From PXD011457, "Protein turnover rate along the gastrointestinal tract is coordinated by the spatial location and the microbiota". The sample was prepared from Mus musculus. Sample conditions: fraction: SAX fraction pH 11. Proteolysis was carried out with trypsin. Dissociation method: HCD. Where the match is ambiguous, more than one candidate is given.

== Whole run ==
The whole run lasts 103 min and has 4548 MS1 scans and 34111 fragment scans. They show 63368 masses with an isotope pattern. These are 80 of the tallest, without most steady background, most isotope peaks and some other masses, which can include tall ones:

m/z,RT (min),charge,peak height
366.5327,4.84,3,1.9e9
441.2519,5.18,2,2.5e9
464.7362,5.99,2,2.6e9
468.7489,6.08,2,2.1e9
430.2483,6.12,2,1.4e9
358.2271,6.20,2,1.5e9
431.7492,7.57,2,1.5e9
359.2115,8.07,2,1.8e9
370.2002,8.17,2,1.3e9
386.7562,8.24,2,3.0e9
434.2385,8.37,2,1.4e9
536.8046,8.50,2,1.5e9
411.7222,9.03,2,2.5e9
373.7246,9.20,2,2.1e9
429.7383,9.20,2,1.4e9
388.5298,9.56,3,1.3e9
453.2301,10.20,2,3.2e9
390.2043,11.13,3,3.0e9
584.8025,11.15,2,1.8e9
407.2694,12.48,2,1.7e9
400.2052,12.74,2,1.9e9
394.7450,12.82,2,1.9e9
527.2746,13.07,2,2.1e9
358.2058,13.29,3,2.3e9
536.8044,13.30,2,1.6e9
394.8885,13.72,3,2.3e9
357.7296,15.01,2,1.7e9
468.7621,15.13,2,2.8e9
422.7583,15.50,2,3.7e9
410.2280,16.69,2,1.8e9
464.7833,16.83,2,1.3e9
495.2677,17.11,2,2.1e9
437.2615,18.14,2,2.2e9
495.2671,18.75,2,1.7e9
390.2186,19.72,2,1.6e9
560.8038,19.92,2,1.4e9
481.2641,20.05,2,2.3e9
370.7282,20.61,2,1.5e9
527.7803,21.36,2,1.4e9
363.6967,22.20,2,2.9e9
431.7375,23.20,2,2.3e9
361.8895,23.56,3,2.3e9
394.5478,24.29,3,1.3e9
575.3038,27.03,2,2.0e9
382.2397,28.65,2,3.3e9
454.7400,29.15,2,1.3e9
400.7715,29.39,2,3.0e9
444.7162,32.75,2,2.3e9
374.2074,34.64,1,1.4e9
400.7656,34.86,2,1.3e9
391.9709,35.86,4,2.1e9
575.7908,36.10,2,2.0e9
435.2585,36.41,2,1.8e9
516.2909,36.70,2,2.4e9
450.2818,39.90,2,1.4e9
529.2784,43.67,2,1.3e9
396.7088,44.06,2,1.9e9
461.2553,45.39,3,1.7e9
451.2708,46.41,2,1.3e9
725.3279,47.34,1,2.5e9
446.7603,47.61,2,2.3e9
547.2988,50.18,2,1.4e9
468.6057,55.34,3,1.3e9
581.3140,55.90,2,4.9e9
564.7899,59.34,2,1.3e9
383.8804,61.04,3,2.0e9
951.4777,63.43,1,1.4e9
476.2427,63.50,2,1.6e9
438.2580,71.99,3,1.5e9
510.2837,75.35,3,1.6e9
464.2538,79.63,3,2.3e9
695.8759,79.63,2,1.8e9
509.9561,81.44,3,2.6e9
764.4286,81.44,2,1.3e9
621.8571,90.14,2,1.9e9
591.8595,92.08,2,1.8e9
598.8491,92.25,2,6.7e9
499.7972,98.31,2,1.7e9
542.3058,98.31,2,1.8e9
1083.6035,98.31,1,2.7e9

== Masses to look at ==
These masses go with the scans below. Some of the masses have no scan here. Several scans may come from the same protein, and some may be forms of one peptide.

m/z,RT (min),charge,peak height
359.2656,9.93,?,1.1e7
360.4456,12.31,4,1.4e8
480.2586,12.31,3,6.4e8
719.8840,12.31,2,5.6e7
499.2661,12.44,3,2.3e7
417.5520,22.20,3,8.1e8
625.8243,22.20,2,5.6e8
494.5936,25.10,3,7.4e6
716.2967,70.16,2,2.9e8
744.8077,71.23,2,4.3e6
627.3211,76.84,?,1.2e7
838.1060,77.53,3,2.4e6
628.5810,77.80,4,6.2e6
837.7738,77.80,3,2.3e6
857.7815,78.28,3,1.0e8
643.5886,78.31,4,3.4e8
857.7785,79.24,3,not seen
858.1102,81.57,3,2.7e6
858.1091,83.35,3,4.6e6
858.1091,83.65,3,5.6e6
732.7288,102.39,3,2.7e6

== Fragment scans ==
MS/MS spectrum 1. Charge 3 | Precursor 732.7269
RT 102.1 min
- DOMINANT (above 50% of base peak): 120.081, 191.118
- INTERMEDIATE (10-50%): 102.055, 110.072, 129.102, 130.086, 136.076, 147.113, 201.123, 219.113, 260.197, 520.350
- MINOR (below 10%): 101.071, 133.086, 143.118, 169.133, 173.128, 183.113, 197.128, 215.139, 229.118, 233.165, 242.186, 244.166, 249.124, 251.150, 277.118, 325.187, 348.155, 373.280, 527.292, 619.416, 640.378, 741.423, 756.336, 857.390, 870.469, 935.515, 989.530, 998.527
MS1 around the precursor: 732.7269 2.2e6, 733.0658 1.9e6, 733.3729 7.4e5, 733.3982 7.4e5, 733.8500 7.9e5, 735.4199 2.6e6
Annotated peaks: y1+ (147.113), y2+ (260.197), y3+ (373.280), y4+ (520.350), y5+ (619.416), y8+ (935.515), y18++ (989.530), b2+ (219.113), b3+ (348.155), y1-H2O+ (129.102), y1-NH3+ (130.086), y2-H2O+ (242.186), a2+ (191.118), int(VT-CO) (173.128), int(VT-H2O) (183.113), int(VT) (201.123), int(EV) (229.118), int(FE-CO) (249.124), int(FE) (277.118), imm E (102.055), imm F (120.081)
Putative peptide: AFEVTARATSLNSNDVFILK [very likely]
From: Villin-1 (Vil1, Q62468)

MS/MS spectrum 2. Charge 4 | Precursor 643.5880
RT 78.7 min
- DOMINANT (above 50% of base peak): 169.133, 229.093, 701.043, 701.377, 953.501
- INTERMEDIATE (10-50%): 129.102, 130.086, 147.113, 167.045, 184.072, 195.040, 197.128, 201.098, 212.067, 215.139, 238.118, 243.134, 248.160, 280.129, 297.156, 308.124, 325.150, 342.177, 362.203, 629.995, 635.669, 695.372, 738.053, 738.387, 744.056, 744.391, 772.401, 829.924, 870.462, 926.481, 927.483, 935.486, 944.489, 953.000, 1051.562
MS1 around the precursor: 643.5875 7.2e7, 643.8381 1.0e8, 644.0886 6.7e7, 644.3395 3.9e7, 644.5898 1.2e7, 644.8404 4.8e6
Annotated peaks: y1+ (147.113), y2+ (248.160), y3+ (362.203), y17++ (953.000), y17+++ (635.669), y19+++ (701.043), y20+++ (744.056), b2+ (229.093), b3+ (342.177), y1-H2O+ (129.102), y1-NH3+ (130.086), y17-NH3++ (944.489), b2-NH3+ (212.067), b3-NH3+ (325.150), a2+ (201.098), int(PV-CO) (169.133), int(PV) (197.128), int(LE-CO) (215.139), int(LE) (243.134), y19+++ iso1 (701.377), y20+++ iso1 (744.391), y17++ iso1 (953.501)
Putative peptide: NNLEPVPSTRLFQVRGTNADNTK [very likely]
From: Villin-1 (Vil1, Q62468)

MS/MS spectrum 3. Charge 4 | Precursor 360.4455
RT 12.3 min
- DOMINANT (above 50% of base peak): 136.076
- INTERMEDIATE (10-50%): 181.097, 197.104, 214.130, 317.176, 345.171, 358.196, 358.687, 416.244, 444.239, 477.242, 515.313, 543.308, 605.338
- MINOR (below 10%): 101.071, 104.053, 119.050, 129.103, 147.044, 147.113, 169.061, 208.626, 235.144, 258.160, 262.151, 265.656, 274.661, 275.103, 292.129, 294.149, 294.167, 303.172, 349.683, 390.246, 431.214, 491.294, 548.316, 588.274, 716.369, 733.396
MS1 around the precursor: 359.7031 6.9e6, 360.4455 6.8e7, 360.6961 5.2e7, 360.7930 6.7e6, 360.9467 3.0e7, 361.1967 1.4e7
Annotated peaks: y1+ (147.113), y3+ (390.246), y4+ (491.294), y5+ (548.316), y5++ (274.661), y6+ (605.338), y6++ (303.172), y7+ (733.396), b2+ (214.130), b3+ (345.171), b4+ (444.239), b5+ (543.308), y1-H2O+ (129.103), y5-H2O++ (265.656), y6-H2O++ (294.167), y7-NH3+ (716.369), y7-H2O++ (358.196), y7-NH3++ (358.687), b2-NH3+ (197.104), a3+ (317.176), a4+ (416.244), a5+ (515.313), int(YQ) (292.129), imm Q (101.071), imm M (104.053), imm Y (136.076)
Putative peptide: GRMVVYQGGTSRK [near certain]
From: Villin-1 (Vil1, Q62468)

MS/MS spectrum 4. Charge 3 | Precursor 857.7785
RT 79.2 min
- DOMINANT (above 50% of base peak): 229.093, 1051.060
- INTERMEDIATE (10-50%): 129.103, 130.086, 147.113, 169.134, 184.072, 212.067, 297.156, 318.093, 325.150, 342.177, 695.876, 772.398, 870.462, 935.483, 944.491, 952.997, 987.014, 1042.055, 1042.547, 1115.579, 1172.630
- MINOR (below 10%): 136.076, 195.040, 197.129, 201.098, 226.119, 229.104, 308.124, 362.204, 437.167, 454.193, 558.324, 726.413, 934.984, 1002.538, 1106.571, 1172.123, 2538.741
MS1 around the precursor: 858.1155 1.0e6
Same neutral mass as scan 2, at another charge. Recurring here: that scan's b2+, b3+, y1+, y3+ and y17++.
Annotated peaks: y1+ (147.113), y3+ (362.204), y17++ (952.997), y18++ (1002.538), y19++ (1051.060), y20++ (1115.579), y21++ (1172.123), b2+ (229.093), b3+ (342.177), y1-H2O+ (129.103), y1-NH3+ (130.086), y17-NH3++ (944.491), y19-H2O++ (1042.055), y19-NH3++ (1042.547), y20-H2O++ (1106.571), b2-NH3+ (212.067), b3-NH3+ (325.150), b4-NH3+ (454.193), a2+ (201.098), int(PV-CO) (169.134), int(PV) (197.129), y21++ iso1 (1172.630)
Putative peptide: NNLEPVPSTRLFQVRGTNADNTK [very likely]
From: Villin-1 (Vil1, Q62468)

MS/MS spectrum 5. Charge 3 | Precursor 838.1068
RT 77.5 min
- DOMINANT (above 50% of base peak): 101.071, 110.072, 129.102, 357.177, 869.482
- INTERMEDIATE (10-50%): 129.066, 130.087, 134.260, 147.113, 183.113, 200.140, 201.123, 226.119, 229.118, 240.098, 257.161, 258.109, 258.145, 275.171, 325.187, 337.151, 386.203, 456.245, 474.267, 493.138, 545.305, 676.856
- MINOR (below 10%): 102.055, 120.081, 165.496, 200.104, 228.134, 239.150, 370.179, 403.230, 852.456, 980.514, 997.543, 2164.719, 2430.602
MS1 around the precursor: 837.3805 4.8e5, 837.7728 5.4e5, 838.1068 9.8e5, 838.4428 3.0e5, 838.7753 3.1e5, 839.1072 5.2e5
Annotated peaks: y1+ (147.113), y2+ (275.171), y3+ (403.230), y4+ (474.267), y5+ (545.305), y8+ (869.482), y9+ (997.543), b2+ (229.118), b3+ (357.177), b4+ (456.245), y1-H2O+ (129.102), y1-NH3+ (130.087), y2-H2O+ (257.161), y2-NH3+ (258.145), y3-NH3+ (386.203), y8-NH3+ (852.456), y9-NH3+ (980.514), a2+ (201.123), int(AQ) (200.104), int(QV-CO) (200.140), int(QP) (226.119), int(QV) (228.134), int(EQ-H2O) (240.098), int(EQ) (258.109), int(VQP) (325.187), imm Q (101.071), imm E (102.055), imm H (110.072), imm F (120.081)
Putative peptide: VEQVKFDALTM(ox)HVQPQVAAQQK picked at isotope +1 [very likely]
From: Villin-1 (Vil1, Q62468)

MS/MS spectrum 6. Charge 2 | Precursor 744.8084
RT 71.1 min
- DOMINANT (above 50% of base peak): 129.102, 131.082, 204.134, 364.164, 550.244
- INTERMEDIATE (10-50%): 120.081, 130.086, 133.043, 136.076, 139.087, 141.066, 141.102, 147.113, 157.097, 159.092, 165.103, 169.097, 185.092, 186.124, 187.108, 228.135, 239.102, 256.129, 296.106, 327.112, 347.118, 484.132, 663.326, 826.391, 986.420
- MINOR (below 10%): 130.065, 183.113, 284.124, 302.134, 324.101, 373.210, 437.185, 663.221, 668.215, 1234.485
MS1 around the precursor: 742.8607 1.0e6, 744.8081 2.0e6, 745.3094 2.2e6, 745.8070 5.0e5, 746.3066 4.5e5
Annotated peaks: y1+ (147.113), y2+ (204.134), y3+ (364.164), y4+ (550.244), y5+ (663.326), y6+ (826.391), y7+ (986.420), b2+ (256.129), b5+ (663.221), y1-H2O+ (129.102), y1-NH3+ (130.086), y2-H2O+ (186.124), y2-NH3+ (187.108), a1+ (131.082), a2+ (228.135), int(PS-CO) (157.097), int(PS) (185.092), int(C(cam)Y-CO) (296.106), int(C(cam)Y) (324.101), int(WC(cam)) (347.118), int(C(cam)YL) (437.185), int(C(cam)C(cam)Y) (484.132), int(PSC(cam)C(cam)Y) (668.215), imm C(cam) (133.043), imm Y (136.076), imm W (159.092)
Putative peptide: (cam)-TPSC(cam)C(cam)YLWC(cam)GK [likely]
From: Villin-1 (Vil1, Q62468), if the peptide is right

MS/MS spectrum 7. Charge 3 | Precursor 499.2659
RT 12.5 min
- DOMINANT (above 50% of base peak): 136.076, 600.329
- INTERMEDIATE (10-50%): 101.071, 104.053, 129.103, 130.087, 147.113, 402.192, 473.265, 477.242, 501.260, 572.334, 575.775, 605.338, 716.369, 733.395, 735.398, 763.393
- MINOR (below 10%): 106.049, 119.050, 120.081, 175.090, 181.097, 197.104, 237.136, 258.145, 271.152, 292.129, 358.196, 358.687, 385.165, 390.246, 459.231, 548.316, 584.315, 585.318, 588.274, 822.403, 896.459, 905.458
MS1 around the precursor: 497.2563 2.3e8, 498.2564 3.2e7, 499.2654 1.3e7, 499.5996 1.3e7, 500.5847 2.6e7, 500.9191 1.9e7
Relative to scan 3, the neutral mass is about 57.02 Da heavier. Recurring here: scan 3's y1+, y3+, y5+, y6+ and y7+. Shifted by that mass: scan 3's b2+ to 271.152, b3+ to 402.192, b4+ to 501.260, b5+ to 600.329.
Annotated peaks: y1+ (147.113), y3+ (390.246), y5+ (548.316), y6+ (605.338), y7+ (733.395), y8+ (896.459), b2+ (271.152), b3+ (402.192), b4+ (501.260), b5+ (600.329), b6+ (763.393), y1-H2O+ (129.103), y1-NH3+ (130.087), y7-NH3+ (716.369), y7-H2O++ (358.196), y7-NH3++ (358.687), b3-NH3+ (385.165), a4+ (473.265), a5+ (572.334), a6+ (735.398), int(YQ) (292.129), imm Q (101.071), imm M (104.053), imm Y (136.076)
Putative peptide: (cam)-GRMVVYQGGTSRK [likely]
From: Villin-1 (Vil1, Q62468), if the peptide is right

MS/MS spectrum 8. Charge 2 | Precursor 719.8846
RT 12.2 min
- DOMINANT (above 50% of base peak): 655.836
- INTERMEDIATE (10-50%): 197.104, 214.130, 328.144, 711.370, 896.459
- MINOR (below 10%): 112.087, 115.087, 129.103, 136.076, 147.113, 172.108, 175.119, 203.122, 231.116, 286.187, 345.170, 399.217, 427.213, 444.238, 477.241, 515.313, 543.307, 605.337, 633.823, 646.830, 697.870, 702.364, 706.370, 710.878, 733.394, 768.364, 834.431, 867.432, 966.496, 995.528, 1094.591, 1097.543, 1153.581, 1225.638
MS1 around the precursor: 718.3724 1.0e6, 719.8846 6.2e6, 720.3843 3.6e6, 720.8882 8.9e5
The same neutral mass as scan 3, in a different charge state and at about the same time. Recurring here: scan 3's b2+, b3+, b4+, b5+, y1+, y6+ and y7+.
Annotated peaks: y1+ (147.113), y6+ (605.337), y7+ (733.394), y8+ (896.459), y9+ (995.528), y10+ (1094.591), y11+ (1225.638), b2+ (214.130), b3+ (345.170), b4+ (444.238), b5+ (543.307), b6+ (706.370), b7+ (834.431), b12++ (646.830), y1-H2O+ (129.103), y2-NH3+ (286.187), b2-NH3+ (197.104), b3-NH3+ (328.144), b4-NH3+ (427.213), a5+ (515.313), precursor-H2O++ (710.878), precursor-NH3++ (711.370), int(MV-CO) (203.122), int(MV) (231.116), imm R-NH3 (112.087), imm Y (136.076)
Putative peptide: GRMVVYQGGTSRK [near certain]
From: Villin-1 (Vil1, Q62468)

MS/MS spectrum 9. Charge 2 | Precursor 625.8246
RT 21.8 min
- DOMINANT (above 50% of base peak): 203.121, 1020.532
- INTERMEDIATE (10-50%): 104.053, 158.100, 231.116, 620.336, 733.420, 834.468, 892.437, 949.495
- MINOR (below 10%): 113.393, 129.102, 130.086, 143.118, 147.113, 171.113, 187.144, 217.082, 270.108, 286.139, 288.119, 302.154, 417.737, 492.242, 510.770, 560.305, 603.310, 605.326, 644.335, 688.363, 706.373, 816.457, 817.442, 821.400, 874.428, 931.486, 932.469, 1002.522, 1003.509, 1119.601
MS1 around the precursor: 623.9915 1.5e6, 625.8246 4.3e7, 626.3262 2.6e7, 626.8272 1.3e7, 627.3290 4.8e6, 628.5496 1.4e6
Annotated peaks: y1+ (147.113), y5+ (620.336), y6+ (733.420), y7+ (834.468), y7++ (417.737), y8+ (949.495), y9+ (1020.532), y9++ (510.770), y10+ (1119.601), y10++ (560.305), b2+ (231.116), b3+ (302.154), y1-H2O+ (129.102), y1-NH3+ (130.086), y5-NH3+ (603.310), y7-H2O+ (816.457), y7-NH3+ (817.442), y8-H2O+ (931.486), y8-NH3+ (932.469), y9-H2O+ (1002.522), y9-NH3+ (1003.509), a2+ (203.121), int(VA-CO) (143.118), int(VA) (171.113), int(DT) (217.082), int(ADT-H2O) (270.108), int(VAD) (286.139), int(ADT) (288.119), imm M (104.053)
Putative peptide: MVADTISRTEK [near certain]
From: Villin-1 (Vil1, Q62468)

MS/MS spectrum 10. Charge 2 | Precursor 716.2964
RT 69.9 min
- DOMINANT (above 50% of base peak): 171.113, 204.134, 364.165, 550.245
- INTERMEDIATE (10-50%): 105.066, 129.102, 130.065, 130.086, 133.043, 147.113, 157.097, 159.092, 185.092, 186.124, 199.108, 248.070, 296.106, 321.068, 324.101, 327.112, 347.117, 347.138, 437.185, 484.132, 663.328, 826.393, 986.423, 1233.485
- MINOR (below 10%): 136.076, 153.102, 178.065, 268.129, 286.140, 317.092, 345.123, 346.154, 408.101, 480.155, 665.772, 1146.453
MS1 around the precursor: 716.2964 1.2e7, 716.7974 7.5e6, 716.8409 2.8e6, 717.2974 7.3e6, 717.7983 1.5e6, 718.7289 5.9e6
Annotated peaks: y1+ (147.113), y2+ (204.134), y3+ (364.165), y4+ (550.245), y5+ (663.328), y6+ (826.393), y7+ (986.423), y8+ (1146.453), y9+ (1233.485), y10++ (665.772), b2+ (199.108), b3+ (286.140), y1-H2O+ (129.102), y1-NH3+ (130.086), y2-H2O+ (186.124), y3-H2O+ (346.154), y3-NH3+ (347.138), b3-H2O+ (268.129), a2+ (171.113), int(PS-CO) (157.097), int(PS) (185.092), int(SC(cam)) (248.070), int(C(cam)Y-CO) (296.106), int(C(cam)C(cam)) (321.068), int(C(cam)Y) (324.101), int(PSC(cam)-H2O) (327.112), int(PSC(cam)) (345.123), int(WC(cam)) (347.117), int(SC(cam)C(cam)) (408.101), int(C(cam)YL) (437.185), int(C(cam)C(cam)Y) (484.132), imm C(cam) (133.043), imm Y (136.076), imm W (159.092)
Putative peptide: TPSC(cam)C(cam)YLWC(cam)GK [near certain]
From: Villin-1 (Vil1, Q62468)

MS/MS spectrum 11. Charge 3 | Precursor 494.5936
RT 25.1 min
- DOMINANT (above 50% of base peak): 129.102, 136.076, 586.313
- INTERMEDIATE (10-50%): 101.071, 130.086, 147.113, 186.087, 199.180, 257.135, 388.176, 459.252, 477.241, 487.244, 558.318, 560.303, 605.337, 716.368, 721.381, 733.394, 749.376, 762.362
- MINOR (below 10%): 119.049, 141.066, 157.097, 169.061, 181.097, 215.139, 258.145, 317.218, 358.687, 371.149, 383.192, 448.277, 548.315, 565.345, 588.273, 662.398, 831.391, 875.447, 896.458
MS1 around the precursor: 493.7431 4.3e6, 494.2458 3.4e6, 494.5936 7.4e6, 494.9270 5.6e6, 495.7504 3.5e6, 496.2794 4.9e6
Compared with scan 8, this peptide measures about 43.00 Da heavier. Recurring here: scan 8's y1+, y6+, y7+ and y8+. Shifted by that mass: scan 8's b2+ to 257.135, b3+ to 388.176, b4+ to 487.244, b5+ to 586.313, b6+ to 749.376.
Annotated peaks: y1+ (147.113), y5+ (548.315), y6+ (605.337), y7+ (733.394), y8+ (896.458), b2+ (257.135), b3+ (388.176), b4+ (487.244), b5+ (586.313), b6+ (749.376), y1-H2O+ (129.102), y1-NH3+ (130.086), y7-NH3+ (716.368), y7-NH3++ (358.687), b3-NH3+ (371.149), a4+ (459.252), a5+ (558.318), a6+ (721.381), int(QG) (186.087), imm Q (101.071), imm Y (136.076)
Putative peptide: (carb)-GRMVVYQGGTSRK [very likely]
From: Villin-1 (Vil1, Q62468)

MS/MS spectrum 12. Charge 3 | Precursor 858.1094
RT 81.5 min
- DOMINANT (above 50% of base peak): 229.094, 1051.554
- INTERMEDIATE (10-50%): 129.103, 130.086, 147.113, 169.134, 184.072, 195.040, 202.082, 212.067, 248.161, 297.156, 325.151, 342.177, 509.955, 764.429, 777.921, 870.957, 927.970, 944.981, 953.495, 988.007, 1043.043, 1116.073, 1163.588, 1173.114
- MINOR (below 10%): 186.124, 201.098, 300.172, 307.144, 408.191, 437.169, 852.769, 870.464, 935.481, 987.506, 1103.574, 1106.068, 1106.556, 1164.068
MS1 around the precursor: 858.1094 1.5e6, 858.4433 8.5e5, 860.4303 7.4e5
Relative to scan 2, this peptide measures about 0.98 Da heavier. Recurring here: that scan's b2+, b3+, y1+ and y2+. Moved by the same mass, divided by the ion's charge: that scan's y17++ to 953.495.
Annotated peaks: y1+ (147.113), y2+ (248.161), y17++ (953.495), y19++ (1051.554), y20++ (1116.073), b2+ (229.094), b3+ (342.177), b20++ (1106.068), y1-H2O+ (129.103), y1-NH3+ (130.086), y17-NH3++ (944.981), y19-NH3++ (1043.043), b2-NH3+ (212.067), b3-NH3+ (325.151), a2+ (201.098)
Putative peptide: NNLEPVPSTRLFQVRGTN(deam)ADNTK [toss-up] / NNLEPVPSTRLFQVRGTNADN(deam)TK [long shot] / NNLEPVPSTRLFQ(deam)VRGTNADNTK [long shot]
From: Villin-1 (Vil1, Q62468)

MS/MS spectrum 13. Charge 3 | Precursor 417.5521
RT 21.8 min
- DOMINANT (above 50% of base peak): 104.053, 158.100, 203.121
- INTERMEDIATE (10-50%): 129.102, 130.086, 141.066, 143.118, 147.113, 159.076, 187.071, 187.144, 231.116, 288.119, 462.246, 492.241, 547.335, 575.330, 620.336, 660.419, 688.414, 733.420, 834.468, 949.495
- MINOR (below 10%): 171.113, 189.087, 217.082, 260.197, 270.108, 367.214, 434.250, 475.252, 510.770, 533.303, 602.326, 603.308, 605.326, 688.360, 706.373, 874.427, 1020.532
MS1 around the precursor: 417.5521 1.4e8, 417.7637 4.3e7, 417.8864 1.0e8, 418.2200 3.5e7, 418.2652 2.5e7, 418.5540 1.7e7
Same neutral mass as scan 9, at another charge and at about the same time. Shared peaks include that scan's b2+, y1+, y5+, y6+, y7+, y8+, y9+ and y9++.
Annotated peaks: y1+ (147.113), y4+ (533.303), y5+ (620.336), y6+ (733.420), y6++ (367.214), y7+ (834.468), y8+ (949.495), y8++ (475.252), y9+ (1020.532), y9++ (510.770), b2+ (231.116), y1-H2O+ (129.102), y1-NH3+ (130.086), y5-H2O+ (602.326), y5-NH3+ (603.308), a2+ (203.121), int(VA-CO) (143.118), int(AD-CO) (159.076), int(VA) (171.113), int(AD) (187.071), int(DT-CO) (189.087), int(DT) (217.082), int(ADT-H2O) (270.108), int(ADT) (288.119), imm M (104.053)
Putative peptide: MVADTISRTEK [near certain]
From: Villin-1 (Vil1, Q62468)

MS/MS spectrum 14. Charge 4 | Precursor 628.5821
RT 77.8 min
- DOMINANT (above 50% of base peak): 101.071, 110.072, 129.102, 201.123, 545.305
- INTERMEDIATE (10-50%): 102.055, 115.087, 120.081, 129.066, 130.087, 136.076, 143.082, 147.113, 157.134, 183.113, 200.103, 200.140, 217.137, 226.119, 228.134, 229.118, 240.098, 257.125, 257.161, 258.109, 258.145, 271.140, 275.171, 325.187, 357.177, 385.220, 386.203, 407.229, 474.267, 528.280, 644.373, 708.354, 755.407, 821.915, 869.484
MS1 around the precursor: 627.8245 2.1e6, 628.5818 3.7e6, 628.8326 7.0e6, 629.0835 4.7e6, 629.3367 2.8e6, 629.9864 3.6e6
Annotated peaks: y1+ (147.113), y2+ (275.171), y4+ (474.267), y5+ (545.305), y6+ (644.373), y8+ (869.484), b2+ (229.118), b3+ (357.177), b12++ (708.354), b14++ (821.915), y1-H2O+ (129.102), y1-NH3+ (130.087), y2-H2O+ (257.161), y2-NH3+ (258.145), y3-H2O+ (385.220), y3-NH3+ (386.203), y5-NH3+ (528.280), y7-NH3+ (755.407), a2+ (201.123), int(AA-CO) (115.087), int(AA) (143.082), int(AQ) (200.103), int(QV-CO) (200.140), int(QP) (226.119), int(QV) (228.134), int(EQ-H2O) (240.098), int(QQ) (257.125), int(EQ) (258.109), int(AAQ) (271.140), int(VQP) (325.187), imm Q (101.071), imm E (102.055), imm H (110.072), imm F (120.081)
Putative peptide: VEQVKFDALTM(ox)HVQPQVAAQQK [very likely]
From: Villin-1 (Vil1, Q62468)

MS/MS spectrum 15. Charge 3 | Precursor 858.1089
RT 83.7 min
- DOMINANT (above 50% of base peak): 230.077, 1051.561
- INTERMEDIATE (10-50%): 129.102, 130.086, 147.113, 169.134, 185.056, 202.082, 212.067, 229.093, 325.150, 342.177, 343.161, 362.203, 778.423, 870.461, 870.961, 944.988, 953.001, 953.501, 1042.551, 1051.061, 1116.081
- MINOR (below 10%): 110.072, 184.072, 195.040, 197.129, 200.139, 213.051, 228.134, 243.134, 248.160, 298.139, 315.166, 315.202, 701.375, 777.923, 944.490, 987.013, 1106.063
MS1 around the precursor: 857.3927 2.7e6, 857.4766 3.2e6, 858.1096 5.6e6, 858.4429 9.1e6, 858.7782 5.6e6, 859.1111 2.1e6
Annotated peaks: y1+ (147.113), y2+ (248.160), y3+ (362.203), y17++ (953.501), y19++ (1051.561), y20++ (1116.081), b2+ (229.093), b3+ (342.177), b20++ (1106.063), y1-H2O+ (129.102), y1-NH3+ (130.086), y17-H2O++ (944.490), y17-NH3++ (944.988), y19-H2O++ (1042.551), b2-NH3+ (212.067), b3-NH3+ (325.150), int(PV-CO) (169.134), int(PV) (197.129), int(NL-CO) (200.139), int(DN-CO) (202.082), int(NL) (228.134), int(DN) (230.077), int(LE) (243.134)
Putative peptide: NNLEPVPSTRLFQVRGTN(deam)ADNTK [toss-up] / NNLEPVPSTRLFQ(deam)VRGTNADNTK [long shot] / NN(deam)LEPVPSTRLFQVRGTNADNTK [long shot]
From: Villin-1 (Vil1, Q62468), if the peptide is right

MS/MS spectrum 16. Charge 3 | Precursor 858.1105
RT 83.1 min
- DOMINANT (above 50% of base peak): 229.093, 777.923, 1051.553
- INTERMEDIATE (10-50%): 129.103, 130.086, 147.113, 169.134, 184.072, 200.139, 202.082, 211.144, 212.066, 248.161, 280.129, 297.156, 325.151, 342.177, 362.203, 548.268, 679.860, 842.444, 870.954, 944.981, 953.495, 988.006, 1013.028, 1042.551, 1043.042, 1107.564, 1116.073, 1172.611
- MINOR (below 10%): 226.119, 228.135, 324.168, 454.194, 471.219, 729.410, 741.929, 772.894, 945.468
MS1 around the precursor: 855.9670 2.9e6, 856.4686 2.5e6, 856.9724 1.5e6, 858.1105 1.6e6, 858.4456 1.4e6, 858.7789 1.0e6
Against scan 2, this peptide measures about 0.99 Da heavier. Recurring here: scan 2's b2+, b3+, y1+, y2+ and y3+. Shifted by that mass, divided by the ion's charge: scan 2's y17++ to 953.495.
Annotated peaks: y1+ (147.113), y2+ (248.161), y3+ (362.203), y5+ (548.268), y17++ (953.495), y19++ (1051.553), y20++ (1116.073), y21++ (1172.611), b2+ (229.093), b3+ (342.177), b4+ (471.219), b18++ (1013.028), y1-H2O+ (129.103), y1-NH3+ (130.086), y17-NH3++ (944.981), y19-H2O++ (1042.551), y19-NH3++ (1043.042), y20-NH3++ (1107.564), b2-NH3+ (212.066), b3-H2O+ (324.168), b3-NH3+ (325.151), b4-NH3+ (454.194), int(NL-CO) (200.139), int(NL) (228.135)
Putative peptide: NNLEPVPSTRLFQVRGTN(deam)ADNTK [very likely]
From: Villin-1 (Vil1, Q62468)

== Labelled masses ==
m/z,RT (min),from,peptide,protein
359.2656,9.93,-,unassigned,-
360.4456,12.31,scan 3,GRMVVYQGGTSRK,Vil1
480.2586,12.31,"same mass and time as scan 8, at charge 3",GRMVVYQGGTSRK,Vil1
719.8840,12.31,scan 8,GRMVVYQGGTSRK,Vil1
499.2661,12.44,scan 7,(cam)-GRMVVYQGGTSRK (uncertain),"Vil1, if the peptide is right"
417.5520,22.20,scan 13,MVADTISRTEK,Vil1
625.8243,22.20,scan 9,MVADTISRTEK,Vil1
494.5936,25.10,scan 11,(carb)-GRMVVYQGGTSRK,Vil1
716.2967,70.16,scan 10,TPSC(cam)C(cam)YLWC(cam)GK,Vil1
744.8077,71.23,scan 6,(cam)-TPSC(cam)C(cam)YLWC(cam)GK (uncertain),"Vil1, if the peptide is right"
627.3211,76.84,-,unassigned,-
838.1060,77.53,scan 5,VEQVKFDALTM(ox)HVQPQVAAQQK picked at isotope +1,Vil1
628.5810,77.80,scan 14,VEQVKFDALTM(ox)HVQPQVAAQQK,Vil1
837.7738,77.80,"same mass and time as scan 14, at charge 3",VEQVKFDALTM(ox)HVQPQVAAQQK,Vil1
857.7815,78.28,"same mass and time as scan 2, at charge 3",NNLEPVPSTRLFQVRGTNADNTK,Vil1
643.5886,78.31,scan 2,NNLEPVPSTRLFQVRGTNADNTK,Vil1
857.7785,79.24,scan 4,NNLEPVPSTRLFQVRGTNADNTK,Vil1
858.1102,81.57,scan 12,NNLEPVPSTRLFQVRGTN(deam)ADNTK (site uncertain),Vil1
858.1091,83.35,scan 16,NNLEPVPSTRLFQVRGTN(deam)ADNTK,Vil1
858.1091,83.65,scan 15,NNLEPVPSTRLFQVRGTN(deam)ADNTK (only a guess),"Vil1, if the peptide is right"
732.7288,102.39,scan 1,AFEVTARATSLNSNDVFILK,Vil1

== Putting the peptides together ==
- Scans 1, 2, 3, 4, 5, 8, 9, 10, 11, 12, 13, 14 and 16: 6 peptides of Villin-1 (Vil1, Q62468). These scans cover residues 370-391, 494-560 and 572-582 of its 827 residues. Scans 6, 7 and 15 may belong here too.